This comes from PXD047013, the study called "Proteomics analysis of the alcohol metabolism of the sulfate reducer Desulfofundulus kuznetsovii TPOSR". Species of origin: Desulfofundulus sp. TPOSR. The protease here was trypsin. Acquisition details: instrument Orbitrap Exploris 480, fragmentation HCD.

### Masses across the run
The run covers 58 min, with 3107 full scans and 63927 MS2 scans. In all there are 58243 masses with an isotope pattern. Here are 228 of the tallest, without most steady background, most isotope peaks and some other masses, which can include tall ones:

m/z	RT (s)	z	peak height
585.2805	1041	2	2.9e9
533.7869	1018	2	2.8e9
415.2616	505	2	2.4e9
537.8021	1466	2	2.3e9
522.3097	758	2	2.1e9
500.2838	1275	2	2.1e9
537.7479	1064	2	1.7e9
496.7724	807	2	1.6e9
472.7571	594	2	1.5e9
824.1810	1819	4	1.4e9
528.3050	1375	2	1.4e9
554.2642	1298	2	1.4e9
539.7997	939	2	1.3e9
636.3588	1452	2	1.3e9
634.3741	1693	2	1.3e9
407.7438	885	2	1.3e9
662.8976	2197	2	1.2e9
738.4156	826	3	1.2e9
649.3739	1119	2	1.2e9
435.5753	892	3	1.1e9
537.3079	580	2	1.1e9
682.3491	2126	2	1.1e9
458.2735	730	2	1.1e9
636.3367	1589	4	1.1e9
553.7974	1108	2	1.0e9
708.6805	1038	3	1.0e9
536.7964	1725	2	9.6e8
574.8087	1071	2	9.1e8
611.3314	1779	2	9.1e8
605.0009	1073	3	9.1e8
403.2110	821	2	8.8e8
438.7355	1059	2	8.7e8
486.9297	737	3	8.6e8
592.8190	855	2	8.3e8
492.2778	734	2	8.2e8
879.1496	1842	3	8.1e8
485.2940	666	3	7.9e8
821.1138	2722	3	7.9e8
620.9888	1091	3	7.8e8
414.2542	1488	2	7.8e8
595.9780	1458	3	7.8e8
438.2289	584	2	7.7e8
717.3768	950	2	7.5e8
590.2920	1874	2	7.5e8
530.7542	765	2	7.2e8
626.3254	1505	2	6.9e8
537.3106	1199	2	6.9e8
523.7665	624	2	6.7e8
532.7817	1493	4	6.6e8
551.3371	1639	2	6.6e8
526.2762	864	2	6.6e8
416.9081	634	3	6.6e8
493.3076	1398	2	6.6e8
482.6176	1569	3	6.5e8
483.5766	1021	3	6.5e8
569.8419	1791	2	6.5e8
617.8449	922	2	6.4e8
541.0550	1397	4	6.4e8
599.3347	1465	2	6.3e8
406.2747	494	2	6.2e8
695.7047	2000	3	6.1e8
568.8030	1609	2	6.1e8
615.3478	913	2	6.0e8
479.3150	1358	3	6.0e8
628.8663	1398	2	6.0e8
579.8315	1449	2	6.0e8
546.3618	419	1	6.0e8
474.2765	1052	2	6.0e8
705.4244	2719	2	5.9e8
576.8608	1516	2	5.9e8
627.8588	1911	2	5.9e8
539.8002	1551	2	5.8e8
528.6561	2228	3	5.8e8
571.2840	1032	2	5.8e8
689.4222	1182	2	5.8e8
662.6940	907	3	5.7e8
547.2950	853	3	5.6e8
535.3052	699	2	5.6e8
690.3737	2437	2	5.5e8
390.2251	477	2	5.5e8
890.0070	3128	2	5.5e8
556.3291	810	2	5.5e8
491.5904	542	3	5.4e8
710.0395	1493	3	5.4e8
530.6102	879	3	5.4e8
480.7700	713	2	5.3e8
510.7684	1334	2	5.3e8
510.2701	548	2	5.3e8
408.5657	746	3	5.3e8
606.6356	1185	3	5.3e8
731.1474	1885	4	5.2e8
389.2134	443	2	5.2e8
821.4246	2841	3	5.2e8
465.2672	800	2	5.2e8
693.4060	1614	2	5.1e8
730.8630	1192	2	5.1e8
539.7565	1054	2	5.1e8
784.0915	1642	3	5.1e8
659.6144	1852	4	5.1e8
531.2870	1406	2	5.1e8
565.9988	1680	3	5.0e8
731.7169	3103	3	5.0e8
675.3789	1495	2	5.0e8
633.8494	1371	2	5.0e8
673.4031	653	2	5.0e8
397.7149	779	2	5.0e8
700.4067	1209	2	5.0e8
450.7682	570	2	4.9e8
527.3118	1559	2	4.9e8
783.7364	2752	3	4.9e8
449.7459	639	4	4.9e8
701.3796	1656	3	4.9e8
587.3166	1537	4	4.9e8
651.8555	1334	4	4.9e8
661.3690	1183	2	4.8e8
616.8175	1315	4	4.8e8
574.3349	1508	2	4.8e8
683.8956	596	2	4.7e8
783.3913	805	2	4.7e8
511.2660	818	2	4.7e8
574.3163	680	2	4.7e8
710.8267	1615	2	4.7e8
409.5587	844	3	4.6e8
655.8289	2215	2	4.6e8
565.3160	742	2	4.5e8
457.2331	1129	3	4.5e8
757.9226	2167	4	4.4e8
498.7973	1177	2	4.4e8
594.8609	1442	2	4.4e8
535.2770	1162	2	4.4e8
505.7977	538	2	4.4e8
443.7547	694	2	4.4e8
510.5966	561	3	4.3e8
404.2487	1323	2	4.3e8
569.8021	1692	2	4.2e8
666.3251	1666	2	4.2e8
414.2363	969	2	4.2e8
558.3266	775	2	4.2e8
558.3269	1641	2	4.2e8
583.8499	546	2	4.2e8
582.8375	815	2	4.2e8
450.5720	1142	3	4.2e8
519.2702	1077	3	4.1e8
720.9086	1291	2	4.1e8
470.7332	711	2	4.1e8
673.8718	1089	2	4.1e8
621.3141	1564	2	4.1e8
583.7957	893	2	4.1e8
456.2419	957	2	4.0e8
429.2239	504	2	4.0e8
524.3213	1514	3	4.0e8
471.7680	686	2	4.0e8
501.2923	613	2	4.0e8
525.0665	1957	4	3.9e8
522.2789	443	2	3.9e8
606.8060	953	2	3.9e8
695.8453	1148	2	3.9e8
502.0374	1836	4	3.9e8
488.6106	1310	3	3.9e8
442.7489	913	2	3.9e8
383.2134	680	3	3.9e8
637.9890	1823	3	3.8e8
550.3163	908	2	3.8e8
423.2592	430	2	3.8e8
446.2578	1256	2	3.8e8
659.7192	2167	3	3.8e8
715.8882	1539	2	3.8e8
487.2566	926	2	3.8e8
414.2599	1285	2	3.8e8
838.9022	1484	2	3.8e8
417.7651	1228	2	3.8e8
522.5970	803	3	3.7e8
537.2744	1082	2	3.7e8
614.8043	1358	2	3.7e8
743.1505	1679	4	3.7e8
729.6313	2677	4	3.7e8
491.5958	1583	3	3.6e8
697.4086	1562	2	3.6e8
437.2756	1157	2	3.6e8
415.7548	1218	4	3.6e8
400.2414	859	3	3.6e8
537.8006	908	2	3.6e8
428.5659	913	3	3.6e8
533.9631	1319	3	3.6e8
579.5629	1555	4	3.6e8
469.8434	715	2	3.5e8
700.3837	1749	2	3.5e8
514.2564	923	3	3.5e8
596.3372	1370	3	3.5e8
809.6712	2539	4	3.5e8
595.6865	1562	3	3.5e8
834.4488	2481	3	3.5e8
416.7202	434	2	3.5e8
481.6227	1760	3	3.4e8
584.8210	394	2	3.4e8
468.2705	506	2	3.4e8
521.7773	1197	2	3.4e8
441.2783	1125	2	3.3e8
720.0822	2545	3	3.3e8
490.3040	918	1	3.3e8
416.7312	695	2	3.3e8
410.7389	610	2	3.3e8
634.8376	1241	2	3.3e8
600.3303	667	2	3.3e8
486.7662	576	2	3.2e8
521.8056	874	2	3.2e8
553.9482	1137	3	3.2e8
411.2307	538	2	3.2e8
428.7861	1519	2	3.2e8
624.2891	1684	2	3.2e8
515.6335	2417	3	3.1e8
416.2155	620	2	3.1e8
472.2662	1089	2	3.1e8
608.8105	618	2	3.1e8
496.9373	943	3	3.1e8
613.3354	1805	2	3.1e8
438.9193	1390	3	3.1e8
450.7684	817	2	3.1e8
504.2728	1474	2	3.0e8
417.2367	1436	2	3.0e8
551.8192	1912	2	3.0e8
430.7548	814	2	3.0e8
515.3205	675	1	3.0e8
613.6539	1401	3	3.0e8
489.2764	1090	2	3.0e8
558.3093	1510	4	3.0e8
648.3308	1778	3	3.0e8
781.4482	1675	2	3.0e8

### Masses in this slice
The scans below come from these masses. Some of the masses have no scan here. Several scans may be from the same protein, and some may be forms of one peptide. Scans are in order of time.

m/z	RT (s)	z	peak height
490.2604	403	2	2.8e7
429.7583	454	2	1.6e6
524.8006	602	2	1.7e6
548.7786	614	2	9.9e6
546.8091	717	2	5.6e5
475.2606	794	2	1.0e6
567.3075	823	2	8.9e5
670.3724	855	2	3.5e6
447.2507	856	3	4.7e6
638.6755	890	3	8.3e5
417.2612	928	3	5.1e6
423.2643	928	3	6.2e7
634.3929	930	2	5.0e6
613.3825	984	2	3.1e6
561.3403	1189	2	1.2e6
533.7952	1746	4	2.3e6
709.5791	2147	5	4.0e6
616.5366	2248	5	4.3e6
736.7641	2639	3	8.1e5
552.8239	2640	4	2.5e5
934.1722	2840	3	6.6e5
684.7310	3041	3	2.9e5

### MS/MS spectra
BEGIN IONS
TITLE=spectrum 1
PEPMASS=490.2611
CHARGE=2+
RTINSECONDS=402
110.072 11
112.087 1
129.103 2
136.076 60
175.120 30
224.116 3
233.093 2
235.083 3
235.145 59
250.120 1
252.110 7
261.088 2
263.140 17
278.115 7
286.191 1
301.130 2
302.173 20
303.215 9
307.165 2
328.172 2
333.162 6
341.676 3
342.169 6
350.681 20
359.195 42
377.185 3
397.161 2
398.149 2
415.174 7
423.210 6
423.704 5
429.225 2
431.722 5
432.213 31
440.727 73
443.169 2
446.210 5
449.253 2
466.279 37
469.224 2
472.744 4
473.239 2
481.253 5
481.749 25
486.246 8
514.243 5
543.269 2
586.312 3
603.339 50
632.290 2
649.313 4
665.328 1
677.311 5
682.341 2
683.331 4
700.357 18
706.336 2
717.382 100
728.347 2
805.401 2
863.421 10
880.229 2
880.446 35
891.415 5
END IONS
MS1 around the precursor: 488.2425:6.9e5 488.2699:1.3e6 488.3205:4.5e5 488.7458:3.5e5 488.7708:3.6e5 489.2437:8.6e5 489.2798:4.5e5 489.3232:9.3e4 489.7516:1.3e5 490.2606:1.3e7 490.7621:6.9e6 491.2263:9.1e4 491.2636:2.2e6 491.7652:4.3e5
Possible identities:
  VYNHYKR, probability 0.99
Protein: ATP-dependent Clp protease ATP-binding subunit ClpX (clpX, A0A1M6IYF7, Desulfofundulus thermosubterraneus)
Fragment annotation: 110.072: imm H, 112.087: imm R-NH3, 136.076: imm Y, 175.120: y1+, 224.116: internal NH-CO, 235.145: a2+, 250.120: internal YN-CO, 252.110: internal NH, 263.140: b2+, 278.115: internal YN, 286.191: y2-NH3+, 301.130: internal HY, 302.173: y4++, 303.215: y2+, 350.681: y5-NH3++, 359.195: y5++, 377.185: b3+, 415.174: internal YNH, 429.225: internal HYK, 432.213: y6-NH3++, 440.727: y6++, 449.253: y3-NH3+, 466.279: y3+, 481.253: precursor-H2O++, 481.749: precursor-NH3++, 486.246: a4+, 514.243: b4+, 543.269: internal NHYK, 586.312: y4-NH3+, 603.339: y4+, 649.313: a5+, 677.311: b5+, 700.357: y5-NH3+, 717.382: y5+, 805.401: b6+, 863.421: y6-NH3+, 880.446: y6+

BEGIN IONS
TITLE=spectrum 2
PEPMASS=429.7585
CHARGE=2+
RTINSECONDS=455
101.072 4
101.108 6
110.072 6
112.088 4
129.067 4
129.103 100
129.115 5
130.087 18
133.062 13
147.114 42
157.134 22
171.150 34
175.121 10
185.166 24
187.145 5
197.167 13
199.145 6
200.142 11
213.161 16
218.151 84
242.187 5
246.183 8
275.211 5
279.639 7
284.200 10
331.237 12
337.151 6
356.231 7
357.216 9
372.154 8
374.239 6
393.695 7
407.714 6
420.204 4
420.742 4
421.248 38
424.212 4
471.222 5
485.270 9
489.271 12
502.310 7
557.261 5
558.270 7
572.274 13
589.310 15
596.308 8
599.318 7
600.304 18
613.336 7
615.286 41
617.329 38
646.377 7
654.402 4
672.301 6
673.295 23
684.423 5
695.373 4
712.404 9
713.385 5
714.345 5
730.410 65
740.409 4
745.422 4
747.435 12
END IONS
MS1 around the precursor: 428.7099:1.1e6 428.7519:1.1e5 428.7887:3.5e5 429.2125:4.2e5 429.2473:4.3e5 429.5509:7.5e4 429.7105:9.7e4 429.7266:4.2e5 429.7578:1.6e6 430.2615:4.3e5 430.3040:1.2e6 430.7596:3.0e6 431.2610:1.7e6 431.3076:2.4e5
Possible identities:
  KLQDQVK, probability 0.99
Protein: ATP-dependent Clp protease ATP-binding subunit ClpX (clpX, A0A1M6IYF7, Desulfofundulus thermosubterraneus)
Fragment annotation: 101.072: imm Q, 101.108: a1+, 129.103: y1-H2O+, 130.087: y1-NH3+, 147.114: y1+, 242.187: b2+, 246.183: y2+, 356.231: y3-H2O+, 357.216: y3-NH3+, 372.154: internal QDQ, 374.239: y3+, 421.248: precursor-NH3++, 471.222: internal QDQV, 485.270: b4+, 489.271: y4+, 596.308: b5-NH3+, 599.318: y5-H2O+, 600.304: y5-NH3+, 613.336: b5+, 617.329: y5+, 695.373: b6-NH3+, 712.404: b6+, 713.385: y6-NH3+, 730.410: y6+

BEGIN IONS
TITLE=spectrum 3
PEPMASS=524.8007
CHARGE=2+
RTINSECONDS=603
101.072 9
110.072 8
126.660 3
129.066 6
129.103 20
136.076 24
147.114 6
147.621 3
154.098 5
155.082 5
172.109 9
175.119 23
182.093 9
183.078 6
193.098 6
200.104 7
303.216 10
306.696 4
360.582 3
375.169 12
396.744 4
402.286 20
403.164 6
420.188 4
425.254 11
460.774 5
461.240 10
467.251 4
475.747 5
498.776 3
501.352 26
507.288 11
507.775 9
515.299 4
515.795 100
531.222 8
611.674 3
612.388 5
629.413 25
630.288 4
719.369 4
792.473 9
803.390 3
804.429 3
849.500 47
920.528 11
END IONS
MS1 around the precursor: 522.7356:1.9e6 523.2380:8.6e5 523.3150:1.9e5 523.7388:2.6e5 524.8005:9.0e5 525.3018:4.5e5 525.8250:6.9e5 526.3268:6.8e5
Possible identities:
  QAGYQVVKR, probability 0.99
Protein: Prephenate dehydrogenase (SAMN02745219_02017, A0A1M6HH76, Desulfofundulus thermosubterraneus)
Fragment annotation: 101.072: a1+, 129.066: internal AG, 136.076: imm Y, 172.109: a2+, 175.119: y1+, 182.093: b2-H2O+, 183.078: b2-NH3+, 200.104: b2+, 303.216: y2+, 306.696: y5-NH3++, 396.744: y6++, 402.286: y3+, 403.164: b4-NH3+, 420.188: b4+, 425.254: y7++, 460.774: y8++, 501.352: y4+, 515.795: precursor-H2O++, 531.222: b5-NH3+, 612.388: y5-NH3+, 629.413: y5+, 630.288: b6-NH3+, 792.473: y6+, 849.500: y7+, 920.528: y8+

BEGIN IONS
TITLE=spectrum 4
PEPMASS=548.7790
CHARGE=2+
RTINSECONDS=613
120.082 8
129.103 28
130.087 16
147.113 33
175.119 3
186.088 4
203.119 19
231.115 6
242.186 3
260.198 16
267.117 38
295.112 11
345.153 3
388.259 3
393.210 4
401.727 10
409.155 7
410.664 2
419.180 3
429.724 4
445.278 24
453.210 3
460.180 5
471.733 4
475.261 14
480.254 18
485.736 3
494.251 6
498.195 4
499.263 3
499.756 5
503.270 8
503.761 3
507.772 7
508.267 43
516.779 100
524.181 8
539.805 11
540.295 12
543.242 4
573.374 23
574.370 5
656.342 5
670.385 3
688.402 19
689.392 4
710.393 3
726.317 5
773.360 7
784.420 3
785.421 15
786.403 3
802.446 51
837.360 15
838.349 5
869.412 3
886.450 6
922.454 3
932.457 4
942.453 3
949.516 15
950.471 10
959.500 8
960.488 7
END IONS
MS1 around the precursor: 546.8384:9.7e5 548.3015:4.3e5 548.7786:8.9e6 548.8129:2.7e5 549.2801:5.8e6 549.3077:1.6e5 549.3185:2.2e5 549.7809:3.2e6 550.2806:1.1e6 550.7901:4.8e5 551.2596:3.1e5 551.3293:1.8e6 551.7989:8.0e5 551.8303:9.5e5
Possible identities:
  M[Oxidation]FNDKGQLK, probability 0.99
Protein: ATP-dependent Clp protease ATP-binding subunit ClpX (clpX, A0A1M6IYF7, Desulfofundulus thermosubterraneus)
Fragment annotation: 120.082: imm F, 129.103: y1-H2O+, 130.087: y1-NH3+, 147.113: y1+, 186.088: internal GQ, 231.115: b2-CH4SO+, 242.186: y2-H2O+, 260.198: y2+, 267.117: a2+, 295.112: b2+, 388.259: y3+, 393.210: y7-NH3++, 401.727: y7++, 409.155: b3+, 419.180: b7++, 445.278: y4+, 475.261: y8++, 516.779: precursor-CH4SO++, 524.181: b4+, 573.374: y5+, 670.385: y6-H2O+, 688.402: y6+, 773.360: b7-CH4SO+, 785.421: y7-NH3+, 802.446: y7+, 837.360: b7+, 886.450: b8-CH4SO+, 949.516: y8+

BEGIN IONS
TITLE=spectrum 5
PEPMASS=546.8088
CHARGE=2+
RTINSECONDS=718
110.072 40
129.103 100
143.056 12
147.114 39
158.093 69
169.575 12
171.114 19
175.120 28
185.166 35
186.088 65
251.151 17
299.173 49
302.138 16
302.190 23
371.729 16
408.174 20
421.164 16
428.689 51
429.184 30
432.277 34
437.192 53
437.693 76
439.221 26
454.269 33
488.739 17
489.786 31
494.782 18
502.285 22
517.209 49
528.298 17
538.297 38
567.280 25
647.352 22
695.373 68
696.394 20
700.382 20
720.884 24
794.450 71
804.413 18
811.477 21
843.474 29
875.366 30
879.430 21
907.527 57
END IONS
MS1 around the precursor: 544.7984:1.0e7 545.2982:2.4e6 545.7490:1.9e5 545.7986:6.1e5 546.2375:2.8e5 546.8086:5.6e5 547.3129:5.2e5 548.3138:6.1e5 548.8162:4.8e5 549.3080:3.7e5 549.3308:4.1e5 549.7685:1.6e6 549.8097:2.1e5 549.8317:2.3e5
Possible identities:
  NALVKQYEK, probability 0.99
Protein: ATP-dependent Clp protease ATP-binding subunit ClpX (clpX, A0A1M6IYF7, Desulfofundulus thermosubterraneus)
Fragment annotation: 129.103: y1-H2O+, 147.114: y1+, 158.093: a2+, 186.088: b2+, 299.173: b3+, 439.221: y3+, 454.269: y7++, 489.786: y8++, 538.297: precursor-NH3++, 567.280: y4+, 695.373: y5+, 794.450: y6+, 907.527: y7+

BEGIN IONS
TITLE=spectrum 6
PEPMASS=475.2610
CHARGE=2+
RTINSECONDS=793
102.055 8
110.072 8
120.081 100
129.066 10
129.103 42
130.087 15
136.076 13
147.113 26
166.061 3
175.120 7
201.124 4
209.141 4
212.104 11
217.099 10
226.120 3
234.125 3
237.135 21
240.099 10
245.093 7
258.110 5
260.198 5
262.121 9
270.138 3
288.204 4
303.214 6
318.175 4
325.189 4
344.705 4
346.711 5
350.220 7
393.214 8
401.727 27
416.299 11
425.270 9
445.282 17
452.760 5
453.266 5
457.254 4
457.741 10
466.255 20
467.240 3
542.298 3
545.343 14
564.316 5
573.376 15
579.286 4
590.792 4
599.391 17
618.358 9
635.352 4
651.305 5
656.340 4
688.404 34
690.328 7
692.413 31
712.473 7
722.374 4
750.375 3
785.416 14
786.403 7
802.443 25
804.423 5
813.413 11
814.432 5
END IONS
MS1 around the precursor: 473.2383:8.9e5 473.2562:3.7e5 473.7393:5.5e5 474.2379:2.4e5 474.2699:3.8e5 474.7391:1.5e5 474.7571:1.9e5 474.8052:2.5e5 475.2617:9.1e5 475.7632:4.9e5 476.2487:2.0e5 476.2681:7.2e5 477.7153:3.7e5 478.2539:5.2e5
Against scan 4, the neutral mass is about 147.04 Da lighter. Shared peaks include scan 4's y1+, y2+, y4+, y5+, y6+, y7+ and y7++. Shifted by that mass: scan 4's b3+ to 262.121 (b2+ here), b7+ to 690.328 (b6+ here).
Possible identities:
  FNDKGQLK, probability 0.99
Protein: ATP-dependent Clp protease ATP-binding subunit ClpX (clpX, A0A1M6IYF7, Desulfofundulus thermosubterraneus)
Fragment annotation: 120.081: imm F, 129.103: y1-H2O+, 130.087: y1-NH3+, 147.113: y1+, 234.125: a2+, 245.093: b2-NH3+, 260.198: y2+, 262.121: b2+, 344.705: y6++, 393.214: y7-NH3++, 401.727: y7++, 445.282: y4+, 466.255: precursor-H2O++, 573.376: y5+, 688.404: y6+, 690.328: b6+, 785.416: y7-NH3+, 802.443: y7+

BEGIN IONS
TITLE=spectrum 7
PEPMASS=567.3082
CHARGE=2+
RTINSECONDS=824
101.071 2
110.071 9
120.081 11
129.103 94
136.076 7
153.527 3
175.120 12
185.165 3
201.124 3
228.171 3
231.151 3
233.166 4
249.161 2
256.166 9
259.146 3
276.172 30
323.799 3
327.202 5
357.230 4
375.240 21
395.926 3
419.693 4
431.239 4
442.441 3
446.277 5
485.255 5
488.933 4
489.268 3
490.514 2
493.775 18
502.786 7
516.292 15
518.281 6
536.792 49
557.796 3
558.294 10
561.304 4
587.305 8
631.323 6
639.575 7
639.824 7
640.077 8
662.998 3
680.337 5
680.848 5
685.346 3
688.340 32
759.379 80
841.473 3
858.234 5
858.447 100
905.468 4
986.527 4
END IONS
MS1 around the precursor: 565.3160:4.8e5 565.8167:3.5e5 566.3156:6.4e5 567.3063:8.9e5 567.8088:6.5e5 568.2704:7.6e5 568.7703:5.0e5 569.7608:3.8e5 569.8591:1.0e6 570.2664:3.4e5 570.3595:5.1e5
Possible identities:
  FKPEEQVTR, probability 0.85
Protein: SLH domain-containing protein (GFC01_06525, A0A6N7IPE9, Desulfofundulus thermobenzoicus)
Fragment annotation: 101.071: imm Q, 120.081: imm F, 175.120: y1+, 201.124: internal VT, 259.146: b2-NH3+, 276.172: b2+, 357.230: y3-H2O+, 375.240: y3+, 485.255: y8-NH3++, 493.775: y8++, 558.294: precursor-H2O++, 631.323: b5+, 759.379: b6+, 858.447: b7+, 986.527: y8+

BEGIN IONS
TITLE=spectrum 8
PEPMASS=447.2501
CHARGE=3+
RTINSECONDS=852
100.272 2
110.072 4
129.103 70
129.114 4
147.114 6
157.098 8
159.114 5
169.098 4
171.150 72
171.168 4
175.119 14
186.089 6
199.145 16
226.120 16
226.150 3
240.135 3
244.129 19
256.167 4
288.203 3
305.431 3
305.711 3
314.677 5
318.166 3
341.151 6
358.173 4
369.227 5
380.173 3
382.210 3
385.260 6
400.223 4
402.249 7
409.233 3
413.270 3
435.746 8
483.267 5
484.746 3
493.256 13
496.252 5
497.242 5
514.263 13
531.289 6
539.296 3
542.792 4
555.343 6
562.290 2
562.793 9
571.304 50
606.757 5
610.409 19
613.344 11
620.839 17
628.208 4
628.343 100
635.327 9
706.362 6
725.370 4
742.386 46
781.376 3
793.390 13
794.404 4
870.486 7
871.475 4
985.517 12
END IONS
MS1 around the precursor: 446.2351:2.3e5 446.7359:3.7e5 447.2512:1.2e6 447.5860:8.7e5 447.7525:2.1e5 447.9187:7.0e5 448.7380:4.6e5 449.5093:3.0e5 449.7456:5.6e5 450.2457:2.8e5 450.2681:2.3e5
Possible identities:
  VVGVDKNPENLR, probability 0.99
Protein: Prephenate dehydrogenase (SAMN02745219_02017, A0A1M6HH76, Desulfofundulus thermosubterraneus)
Fragment annotation: 129.103: internal VG-CO, 129.114: imm R, 157.098: internal VG, 171.150: a2+, 175.119: y1+, 199.145: b2+, 244.129: internal DK, 256.167: b3+, 288.203: y2+, 314.677: y5++, 358.173: internal DKN, 400.223: internal GVDK, 402.249: y3+, 435.746: y7++, 484.746: y8-NH3++, 493.256: y8++, 514.263: y4-NH3+, 531.289: y4+, 542.792: y9++, 562.290: y10-H2O++, 562.793: y10-NH3++, 571.304: y10++, 620.839: y11++, 628.343: y5+, 725.370: y6-NH3+, 742.386: y6+, 870.486: y7+, 985.517: y8+

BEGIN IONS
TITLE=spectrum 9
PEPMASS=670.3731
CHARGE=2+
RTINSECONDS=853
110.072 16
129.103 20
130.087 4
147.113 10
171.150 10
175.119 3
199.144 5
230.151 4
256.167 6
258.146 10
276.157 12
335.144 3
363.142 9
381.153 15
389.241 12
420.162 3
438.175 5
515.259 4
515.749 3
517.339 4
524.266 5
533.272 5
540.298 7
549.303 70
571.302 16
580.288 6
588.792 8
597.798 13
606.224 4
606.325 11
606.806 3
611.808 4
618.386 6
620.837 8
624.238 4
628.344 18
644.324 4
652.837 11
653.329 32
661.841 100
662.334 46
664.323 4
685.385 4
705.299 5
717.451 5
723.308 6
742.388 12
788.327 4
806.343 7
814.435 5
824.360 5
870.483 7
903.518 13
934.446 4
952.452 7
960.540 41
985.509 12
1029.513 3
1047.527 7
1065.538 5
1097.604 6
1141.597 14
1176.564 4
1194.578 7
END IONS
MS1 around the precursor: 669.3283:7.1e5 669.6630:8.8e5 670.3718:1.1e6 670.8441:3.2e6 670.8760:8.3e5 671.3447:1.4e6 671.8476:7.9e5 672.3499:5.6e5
Same neutral mass as scan 8, at another charge and at about the same time. Shared peaks include that scan's b3+, y1+, y5+, y6+, y7+, y8+, y10++ and y11++.
Possible identities:
  VVGVDKNPENLR, probability 0.99
Protein: Prephenate dehydrogenase (SAMN02745219_02017, A0A1M6HH76, Desulfofundulus thermosubterraneus)
Fragment annotation: 171.150: a2+, 175.119: y1+, 199.144: b2+, 256.167: b3+, 571.302: y10++, 620.837: y11++, 628.344: y5+, 742.388: y6+, 870.483: y7+, 985.509: y8+, 1141.597: y10+

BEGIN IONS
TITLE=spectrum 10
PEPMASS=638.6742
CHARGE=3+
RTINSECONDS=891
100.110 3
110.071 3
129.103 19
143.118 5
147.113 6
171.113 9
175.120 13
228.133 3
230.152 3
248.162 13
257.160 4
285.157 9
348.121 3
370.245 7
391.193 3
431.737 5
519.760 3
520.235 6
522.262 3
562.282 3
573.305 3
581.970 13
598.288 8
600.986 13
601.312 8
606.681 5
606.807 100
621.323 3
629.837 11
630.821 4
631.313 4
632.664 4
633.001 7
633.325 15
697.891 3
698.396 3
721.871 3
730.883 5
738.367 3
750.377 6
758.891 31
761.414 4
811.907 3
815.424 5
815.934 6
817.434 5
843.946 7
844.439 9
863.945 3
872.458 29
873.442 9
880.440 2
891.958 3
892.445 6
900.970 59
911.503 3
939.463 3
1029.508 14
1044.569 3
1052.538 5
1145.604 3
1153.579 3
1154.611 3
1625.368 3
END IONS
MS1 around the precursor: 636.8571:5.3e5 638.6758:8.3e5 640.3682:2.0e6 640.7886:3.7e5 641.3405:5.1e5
Possible identities:
  LGGGIGTRGPGETKLETDR, probability 0.99
Protein: GTPase HflX (hflX, A0A1M6GTI5, Desulfofundulus thermosubterraneus)
Fragment annotation: 143.118: a2+, 171.113: b2+, 175.120: y1+, 228.133: b3+, 230.152: internal TK, 257.160: a4+, 285.157: b4+, 391.193: y3+, 431.737: y7++, 520.235: y4+, 573.305: y10++, 581.970: y17+++, 632.664: precursor-H2O+++, 633.001: precursor-NH3+++, 633.325: y5+, 697.891: b15++, 698.396: b15++ iso1, 721.871: y13-NH3++, 750.377: y14-NH3++, 758.891: y14++, 761.414: y6+, 815.424: y15++, 843.946: y16++, 844.439: y7-H2O+, 863.945: y17-NH3++, 872.458: y17++, 891.958: y18-H2O++, 892.445: y18-NH3++, 900.970: y18++, 1052.538: b12+, 1153.579: b13+

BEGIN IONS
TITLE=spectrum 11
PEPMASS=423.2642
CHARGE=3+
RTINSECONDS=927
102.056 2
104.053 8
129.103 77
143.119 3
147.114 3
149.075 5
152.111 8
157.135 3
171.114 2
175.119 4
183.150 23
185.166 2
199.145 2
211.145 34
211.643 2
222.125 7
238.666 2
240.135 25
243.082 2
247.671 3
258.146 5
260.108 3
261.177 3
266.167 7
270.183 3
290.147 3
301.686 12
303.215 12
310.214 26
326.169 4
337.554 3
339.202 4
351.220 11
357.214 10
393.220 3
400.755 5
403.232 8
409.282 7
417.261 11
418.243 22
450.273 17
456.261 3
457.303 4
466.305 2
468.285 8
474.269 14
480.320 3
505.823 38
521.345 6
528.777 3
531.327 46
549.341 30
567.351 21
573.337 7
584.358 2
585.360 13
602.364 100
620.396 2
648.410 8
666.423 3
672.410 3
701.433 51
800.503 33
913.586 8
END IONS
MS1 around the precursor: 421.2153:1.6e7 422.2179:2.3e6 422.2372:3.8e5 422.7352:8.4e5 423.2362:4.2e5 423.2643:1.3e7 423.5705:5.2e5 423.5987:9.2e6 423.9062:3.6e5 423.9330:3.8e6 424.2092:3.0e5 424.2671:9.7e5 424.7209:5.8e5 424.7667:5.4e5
Possible identities:
  EKPLVVALDRK, probability 0.99
Protein: ATP-dependent Clp protease ATP-binding subunit ClpX (clpX, A0A1M6IYF7, Desulfofundulus thermosubterraneus)
Fragment annotation: 102.056: a1+, 129.103: y1-H2O+, 143.119: internal VA-CO, 147.114: y1+, 152.111: y2++, 171.114: internal VA, 183.150: internal PL-CO, 199.145: internal VV, 211.145: internal PL, 240.135: b2-H2O+, 258.146: b2+, 266.167: y4++, 270.183: internal VVA, 301.686: y5++, 303.215: y2+, 310.214: internal PLV, 337.554: y9+++, 351.220: y6++, 400.755: y7++, 409.282: internal PLVV, 417.261: precursor-H2O+++, 418.243: y3+, 450.273: b4-H2O+, 456.261: internal ALDR, 468.285: b4+, 480.320: internal PLVVA, 505.823: y9++, 531.327: y4+, 549.341: b5-H2O+, 567.351: b5+, 584.358: y5-H2O+, 602.364: y5+, 648.410: b6-H2O+, 666.423: b6+, 701.433: y6+, 800.503: y7+, 913.586: y8+

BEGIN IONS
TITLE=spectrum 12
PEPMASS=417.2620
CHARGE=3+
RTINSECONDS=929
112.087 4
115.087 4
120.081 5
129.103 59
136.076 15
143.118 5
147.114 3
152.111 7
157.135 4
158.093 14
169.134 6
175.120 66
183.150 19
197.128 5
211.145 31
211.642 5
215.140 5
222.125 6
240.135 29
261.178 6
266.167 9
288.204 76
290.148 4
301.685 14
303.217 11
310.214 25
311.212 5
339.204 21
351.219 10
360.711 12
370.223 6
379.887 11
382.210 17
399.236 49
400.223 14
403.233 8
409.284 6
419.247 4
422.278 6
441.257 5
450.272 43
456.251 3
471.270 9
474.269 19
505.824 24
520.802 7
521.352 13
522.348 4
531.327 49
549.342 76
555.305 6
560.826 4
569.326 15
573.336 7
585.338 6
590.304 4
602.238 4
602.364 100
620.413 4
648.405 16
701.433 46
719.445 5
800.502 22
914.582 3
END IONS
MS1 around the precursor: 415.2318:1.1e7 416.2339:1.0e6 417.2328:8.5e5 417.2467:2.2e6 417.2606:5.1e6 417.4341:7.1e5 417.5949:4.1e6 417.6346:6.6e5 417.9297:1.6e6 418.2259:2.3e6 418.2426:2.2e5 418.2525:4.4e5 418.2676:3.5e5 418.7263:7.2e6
Relative to scan 11, this peptide measures about 18.01 Da lighter. Shared peaks include that scan's y4+, y4++, y5+, y5++, y6+, y6++, y7+ and y9++. Moved by the same mass: scan 11's b2+ to 240.135, b4+ to 450.272, b5+ to 549.342, b6+ to 648.405.
Possible identities:
  [Glu->pyro-Glu]-EKPLVVALDRK, probability 0.70
Protein: ATP-dependent Clp protease ATP-binding subunit ClpX (clpX, A0A1M6IYF7, Desulfofundulus thermosubterraneus), if the peptide is right
Fragment annotation: 112.087: imm R-NH3, 129.103: y1-H2O+, 147.114: y1+, 152.111: y2++, 183.150: internal PL-CO, 211.145: internal PL, 222.125: b2-H2O+, 240.135: b2+, 266.167: y4++, 301.685: y5++, 303.217: y2+, 310.214: internal PLV, 351.219: y6++, 409.284: internal PLVV, 422.278: a4+, 450.272: b4+, 505.824: y9++, 531.327: y4+, 549.342: b5+, 585.338: y5-NH3+, 602.364: y5+, 620.413: a6+, 648.405: b6+, 701.433: y6+, 719.445: b7+, 800.502: y7+

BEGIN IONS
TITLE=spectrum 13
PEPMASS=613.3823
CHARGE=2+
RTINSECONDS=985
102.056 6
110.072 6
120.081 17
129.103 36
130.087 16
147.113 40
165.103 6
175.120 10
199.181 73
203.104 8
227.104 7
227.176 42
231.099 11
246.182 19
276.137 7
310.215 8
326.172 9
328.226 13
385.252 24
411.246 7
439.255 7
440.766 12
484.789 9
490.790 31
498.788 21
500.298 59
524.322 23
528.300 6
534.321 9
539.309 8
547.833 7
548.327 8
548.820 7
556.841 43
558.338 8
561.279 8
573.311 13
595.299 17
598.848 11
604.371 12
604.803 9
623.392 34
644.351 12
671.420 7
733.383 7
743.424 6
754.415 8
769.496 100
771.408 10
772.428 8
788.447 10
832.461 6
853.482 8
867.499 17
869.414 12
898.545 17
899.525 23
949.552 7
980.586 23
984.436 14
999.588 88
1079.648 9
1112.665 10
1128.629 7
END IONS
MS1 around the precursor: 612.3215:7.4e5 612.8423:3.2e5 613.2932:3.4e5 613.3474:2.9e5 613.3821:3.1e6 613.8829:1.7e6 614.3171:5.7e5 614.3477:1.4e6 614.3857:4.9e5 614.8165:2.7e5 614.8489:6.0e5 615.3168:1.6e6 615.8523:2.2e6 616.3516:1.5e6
Possible identities:
  ILTEPKNALVK, probability 0.99
Protein: ATP-dependent Clp protease ATP-binding subunit ClpX (clpX, A0A1M6IYF7, Desulfofundulus thermosubterraneus)
Fragment annotation: 102.056: imm E, 129.103: y1-H2O+, 130.087: y1-NH3+, 147.113: y1+, 199.181: a2+, 203.104: internal TE-CO, 227.104: internal EP, 227.176: b2+, 231.099: internal TE, 246.182: y2+, 310.215: b3-H2O+, 328.226: b3+, 385.252: y7++, 439.255: b4-H2O+, 440.766: y8-H2O++, 490.790: b9++, 500.298: y9++, 524.322: internal PKNAL, 547.833: y10-H2O++, 548.327: y10-NH3++, 556.841: y10++, 604.371: precursor-H2O++, 623.392: internal PKNALV, 769.496: y7+, 867.499: b8+, 898.545: y8+, 980.586: b9+, 999.588: y9+, 1079.648: b10+, 1112.665: y10+

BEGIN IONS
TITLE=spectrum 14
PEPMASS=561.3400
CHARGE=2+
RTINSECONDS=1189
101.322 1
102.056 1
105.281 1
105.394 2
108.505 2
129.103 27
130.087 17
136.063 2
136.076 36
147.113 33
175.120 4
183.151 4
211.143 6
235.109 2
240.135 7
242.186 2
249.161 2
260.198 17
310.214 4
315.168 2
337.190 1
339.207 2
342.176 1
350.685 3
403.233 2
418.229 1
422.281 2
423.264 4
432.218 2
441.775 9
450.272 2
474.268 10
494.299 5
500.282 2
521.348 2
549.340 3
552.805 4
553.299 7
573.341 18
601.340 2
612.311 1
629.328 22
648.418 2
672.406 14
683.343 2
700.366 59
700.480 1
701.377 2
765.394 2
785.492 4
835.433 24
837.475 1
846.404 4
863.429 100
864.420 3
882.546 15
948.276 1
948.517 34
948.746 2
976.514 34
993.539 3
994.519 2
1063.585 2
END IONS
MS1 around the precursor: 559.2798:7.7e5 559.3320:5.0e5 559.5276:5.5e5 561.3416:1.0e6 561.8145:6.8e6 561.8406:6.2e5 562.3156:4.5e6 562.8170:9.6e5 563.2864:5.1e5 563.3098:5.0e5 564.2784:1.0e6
Possible identities:
  [Glu->pyro-Glu]-EKPLVVALDR, probability 0.65
Protein: ATP-dependent Clp protease ATP-binding subunit ClpX (clpX, A0A1M6IYF7, Desulfofundulus thermosubterraneus), if the peptide is right
Fragment annotation: 102.056: imm E, 175.120: y1+, 240.135: b2+, 337.190: b3+, 403.233: y3+, 422.281: a4+, 441.775: y8++, 450.272: b4+, 474.268: y4+, 521.348: a5+, 549.340: b5+, 573.341: y5+, 648.418: b6+, 672.406: y6+, 785.492: y7+, 882.546: y8+

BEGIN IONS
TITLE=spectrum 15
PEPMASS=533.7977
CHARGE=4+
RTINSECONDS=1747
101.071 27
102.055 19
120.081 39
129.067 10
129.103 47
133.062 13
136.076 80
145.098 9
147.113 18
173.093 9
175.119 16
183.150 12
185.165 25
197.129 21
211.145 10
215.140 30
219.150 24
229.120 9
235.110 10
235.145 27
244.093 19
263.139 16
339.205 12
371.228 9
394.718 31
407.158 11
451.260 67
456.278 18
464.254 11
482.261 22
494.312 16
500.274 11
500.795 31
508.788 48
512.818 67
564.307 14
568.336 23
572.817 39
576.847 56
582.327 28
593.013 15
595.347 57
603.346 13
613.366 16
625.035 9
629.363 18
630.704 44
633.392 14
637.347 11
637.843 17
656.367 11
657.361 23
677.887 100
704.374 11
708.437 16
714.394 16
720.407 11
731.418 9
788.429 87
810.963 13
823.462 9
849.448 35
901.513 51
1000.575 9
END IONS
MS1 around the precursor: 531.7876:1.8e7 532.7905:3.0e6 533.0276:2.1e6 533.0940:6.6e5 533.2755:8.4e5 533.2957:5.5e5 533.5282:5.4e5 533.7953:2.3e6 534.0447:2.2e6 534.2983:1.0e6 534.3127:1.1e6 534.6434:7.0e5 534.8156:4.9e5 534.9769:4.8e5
Possible identities:
  EIKEILDQYVIGQEQAKK, probability 0.99
Protein: ATP-dependent Clp protease ATP-binding subunit ClpX (clpX, A0A1M6IYF7, Desulfofundulus thermosubterraneus)
Fragment annotation: 101.071: imm Q, 102.055: a1+, 129.103: y1-H2O+, 136.076: imm Y, 147.113: y1+, 215.140: a2+, 371.228: b3+, 394.718: y7++, 407.158: internal DQY, 451.260: y8++, 482.261: b4-H2O+, 500.274: b4+, 500.795: y9++, 582.327: y10++, 595.347: b5-H2O+, 603.346: y5+, 637.347: y11-H2O++, 637.843: y11-NH3++, 708.437: b6-H2O+, 788.429: y7+, 823.462: b7-H2O+, 901.513: y8+, 1000.575: y9+

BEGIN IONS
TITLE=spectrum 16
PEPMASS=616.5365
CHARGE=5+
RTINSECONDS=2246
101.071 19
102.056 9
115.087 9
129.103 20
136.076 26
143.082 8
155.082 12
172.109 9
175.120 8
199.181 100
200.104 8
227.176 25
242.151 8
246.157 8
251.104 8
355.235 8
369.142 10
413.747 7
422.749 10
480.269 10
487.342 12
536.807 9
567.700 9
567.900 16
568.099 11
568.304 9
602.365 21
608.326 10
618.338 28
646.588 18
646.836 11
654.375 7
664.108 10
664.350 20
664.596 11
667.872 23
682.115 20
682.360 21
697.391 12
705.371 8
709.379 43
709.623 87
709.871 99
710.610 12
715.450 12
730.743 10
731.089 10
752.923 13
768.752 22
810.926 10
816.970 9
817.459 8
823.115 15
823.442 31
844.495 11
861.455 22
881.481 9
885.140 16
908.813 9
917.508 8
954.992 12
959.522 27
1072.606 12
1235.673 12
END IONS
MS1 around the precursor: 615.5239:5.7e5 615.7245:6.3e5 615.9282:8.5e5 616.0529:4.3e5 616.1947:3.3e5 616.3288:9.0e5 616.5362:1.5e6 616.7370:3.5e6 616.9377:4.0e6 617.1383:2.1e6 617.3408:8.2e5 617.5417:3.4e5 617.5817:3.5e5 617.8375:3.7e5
Possible identities:
  LIQAADYDVEKAEKGIVYIDEIDKIAR, probability 0.99
Protein: ATP-dependent Clp protease ATP-binding subunit ClpX (clpX, A0A1M6IYF7, Desulfofundulus thermosubterraneus)
Fragment annotation: 101.071: imm Q, 102.056: imm E, 115.087: internal AA-CO, 136.076: imm Y, 143.082: internal AA, 172.109: internal QA-CO, 175.120: y1+, 199.181: a2+, 200.104: internal QA, 227.176: b2+, 242.151: internal IQ, 246.157: y2+, 355.235: b3+, 413.747: y7-H2O++, 422.749: y7++, 480.269: y8++, 487.342: y4+, 536.807: y9++, 602.365: y5+, 618.338: y10++, 654.375: y17+++, 667.872: y11++, 697.391: y18+++, 715.450: y6+, 752.923: y13++, 768.752: y20+++, 816.970: y14++, 823.115: y21+++, 823.442: y21+++ iso1, 844.495: y7+, 861.455: y22+++, 885.140: y23+++, 908.813: y24+++, 959.522: y8+, 1072.606: y9+, 1235.673: y10+

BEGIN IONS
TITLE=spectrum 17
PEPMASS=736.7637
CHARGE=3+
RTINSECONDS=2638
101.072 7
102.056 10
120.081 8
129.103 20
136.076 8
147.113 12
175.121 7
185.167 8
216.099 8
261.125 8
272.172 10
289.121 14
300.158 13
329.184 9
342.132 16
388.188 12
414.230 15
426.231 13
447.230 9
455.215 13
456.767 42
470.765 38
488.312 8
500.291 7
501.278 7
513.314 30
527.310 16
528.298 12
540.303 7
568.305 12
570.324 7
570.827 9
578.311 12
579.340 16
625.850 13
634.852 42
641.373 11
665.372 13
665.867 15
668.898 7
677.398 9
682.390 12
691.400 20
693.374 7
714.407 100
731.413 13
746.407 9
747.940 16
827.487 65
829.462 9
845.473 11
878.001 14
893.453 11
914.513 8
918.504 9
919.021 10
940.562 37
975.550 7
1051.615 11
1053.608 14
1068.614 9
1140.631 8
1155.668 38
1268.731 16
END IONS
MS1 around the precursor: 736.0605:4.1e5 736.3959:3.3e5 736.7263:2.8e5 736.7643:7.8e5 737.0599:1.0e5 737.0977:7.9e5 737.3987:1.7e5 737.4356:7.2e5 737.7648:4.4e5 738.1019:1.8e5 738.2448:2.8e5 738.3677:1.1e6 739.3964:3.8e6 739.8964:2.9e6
Possible identities:
  RDQKIGEILSQILPEDLLK, probability 0.99
Protein: ATP-dependent Clp protease ATP-binding subunit ClpX (clpX, A0A1M6IYF7, Desulfofundulus thermosubterraneus)
Fragment annotation: 101.072: imm Q, 102.056: imm E, 129.103: y1-H2O+, 147.113: y1+, 216.099: internal SQ, 300.158: internal IGE, 329.184: internal LSQ, 342.132: internal PED, 414.230: b7++, 455.215: internal LPED, 470.765: b8++, 488.312: y4+, 527.310: b9++, 528.298: b4+, 570.827: b10++, 625.850: b11-H2O++, 634.852: b11++, 641.373: b5+, 682.390: b12-H2O++, 691.400: b12++, 714.407: y6+, 747.940: b13++, 827.487: y7+, 918.504: b16++, 940.562: y8+, 1051.615: y9-NH3+, 1053.608: b9+, 1068.614: y9+, 1140.631: b10+, 1155.668: y10+, 1268.731: y11+
Probable co-eluting peptide: RPEPNVAEIMNIVGDIEGKK (3+), giving 693.374: b6+, 746.407: y7+, 845.473: y8+, 893.453: b8+

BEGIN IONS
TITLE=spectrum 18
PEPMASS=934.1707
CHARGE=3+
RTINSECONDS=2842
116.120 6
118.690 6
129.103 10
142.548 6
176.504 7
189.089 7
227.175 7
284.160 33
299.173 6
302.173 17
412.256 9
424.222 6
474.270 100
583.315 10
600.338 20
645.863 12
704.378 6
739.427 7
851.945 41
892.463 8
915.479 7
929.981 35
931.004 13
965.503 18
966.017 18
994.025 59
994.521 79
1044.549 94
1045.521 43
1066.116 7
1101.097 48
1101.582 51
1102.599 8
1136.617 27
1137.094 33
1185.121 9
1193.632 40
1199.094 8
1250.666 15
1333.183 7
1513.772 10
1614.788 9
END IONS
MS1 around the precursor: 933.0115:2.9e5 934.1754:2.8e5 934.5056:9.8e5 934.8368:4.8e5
Possible identities:
  STLLNALTGAGVPAEDKLFAT[Formyl]LDPTTR, probability 0.35
Protein: GTPase HflX (hflX, A0A1M6GTI5, Desulfofundulus thermosubterraneus), if the peptide is right
Fragment annotation: 189.089: b2+, 227.175: internal LL, 284.160: b3-H2O+, 299.173: internal LNA, 302.173: b3+, 412.256: internal LLNA, 474.270: y4+, 583.315: b6-NH3+, 600.338: b6+, 645.863: y11++, 851.945: y15++, 892.463: y16-H2O++, 929.981: y17++, 965.503: y18++, 994.025: y19++, 994.521: y19++ iso1, 1044.549: y20++, 1101.097: y21++, 1136.617: y22++, 1185.121: y23-NH3++, 1193.632: y23++

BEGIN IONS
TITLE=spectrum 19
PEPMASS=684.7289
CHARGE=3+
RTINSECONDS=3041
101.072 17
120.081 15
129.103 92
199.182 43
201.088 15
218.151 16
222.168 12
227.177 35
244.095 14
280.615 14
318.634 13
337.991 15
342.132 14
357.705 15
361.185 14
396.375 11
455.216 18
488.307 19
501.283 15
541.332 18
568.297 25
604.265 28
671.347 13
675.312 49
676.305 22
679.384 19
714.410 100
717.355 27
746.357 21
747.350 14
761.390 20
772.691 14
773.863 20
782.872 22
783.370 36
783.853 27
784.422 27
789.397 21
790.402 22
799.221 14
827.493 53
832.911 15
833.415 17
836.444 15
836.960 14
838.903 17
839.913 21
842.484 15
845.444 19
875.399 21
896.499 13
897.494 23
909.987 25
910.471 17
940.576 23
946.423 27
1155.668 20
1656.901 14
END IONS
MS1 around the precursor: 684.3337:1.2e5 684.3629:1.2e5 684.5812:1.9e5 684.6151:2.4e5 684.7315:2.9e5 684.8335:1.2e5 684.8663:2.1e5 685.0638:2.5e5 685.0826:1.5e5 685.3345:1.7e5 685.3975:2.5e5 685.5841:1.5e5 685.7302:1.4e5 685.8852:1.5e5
Relative to scan 17, the neutral mass is about 156.10 Da lighter. Shared peaks include that scan's y4+, y6+, y7+, y8+ and y10+. Moved by the same mass: scan 17's b9+ to 897.494 (b8+ here).
Possible identities:
  DQKIGEILSQILPEDLLK, probability 0.90
Protein: ATP-dependent Clp protease ATP-binding subunit ClpX (clpX, A0A1M6IYF7, Desulfofundulus thermosubterraneus)
Fragment annotation: 101.072: imm Q, 129.103: y1-H2O+, 244.095: b2+, 342.132: internal PED, 357.705: y6++, 455.216: internal LPED, 488.307: y4+, 568.297: internal PEDLL, 671.347: b6+, 714.410: y6+, 784.422: b7+, 827.493: y7+, 897.494: b8+, 940.576: y8+, 1155.668: y10+

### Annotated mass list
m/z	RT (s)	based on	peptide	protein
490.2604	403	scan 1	VYNHYKR	clpX
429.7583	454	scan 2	KLQDQVK	clpX
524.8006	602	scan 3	QAGYQVVKR	Prephenate dehydrogenase (A0A1M6HH76)
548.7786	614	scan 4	M[Oxidation]FNDKGQLK	clpX
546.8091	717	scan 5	NALVKQYEK	clpX
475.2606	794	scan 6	FNDKGQLK	clpX
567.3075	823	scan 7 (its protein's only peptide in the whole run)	FKPEEQVTR	SLH domain-containing protein (A0A6N7IPE9) (rests on one peptide)
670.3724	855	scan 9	VVGVDKNPENLR	Prephenate dehydrogenase (A0A1M6HH76)
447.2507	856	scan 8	VVGVDKNPENLR	Prephenate dehydrogenase (A0A1M6HH76)
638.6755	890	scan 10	LGGGIGTRGPGETKLETDR	hflX
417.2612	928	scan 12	[Glu->pyro-Glu]-EKPLVVALDRK (uncertain)	clpX, if the peptide is right
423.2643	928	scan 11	EKPLVVALDRK	clpX
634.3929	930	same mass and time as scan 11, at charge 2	EKPLVVALDRK	clpX
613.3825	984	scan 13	ILTEPKNALVK	clpX
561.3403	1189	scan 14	[Glu->pyro-Glu]-EKPLVVALDR (uncertain)	clpX, if the peptide is right
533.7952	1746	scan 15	EIKEILDQYVIGQEQAKK	clpX
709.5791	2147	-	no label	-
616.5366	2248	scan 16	LIQAADYDVEKAEKGIVYIDEIDKIAR	clpX
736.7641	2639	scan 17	RDQKIGEILSQILPEDLLK	clpX
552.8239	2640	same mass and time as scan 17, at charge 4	RDQKIGEILSQILPEDLLK	clpX
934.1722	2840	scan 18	STLLNALTGAGVPAEDKLFAT[Formyl]LDPTTR (only a guess)	hflX, if the peptide is right
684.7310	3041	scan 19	DQKIGEILSQILPEDLLK	clpX

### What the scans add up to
- Scans 1, 2, 4, 5, 6, 11, 13, 15, 16, 17 and 19: 11 peptides of ATP-dependent Clp protease ATP-binding subunit ClpX (clpX, A0A1M6IYF7, Desulfofundulus thermosubterraneus). These scans cover residues 1-9, 15-21, 63-80, 86-92, 159-185, 271-289, 317-331 and 399-409 of its 416 residues. Scans 12 and 14 may belong here too.
- Scans 3, 8 and 9: 2 peptides of Prephenate dehydrogenase (SAMN02745219_02017, A0A1M6HH76, Desulfofundulus thermosubterraneus). These scans cover residues 30-41 and 356-364 of its 364 residues.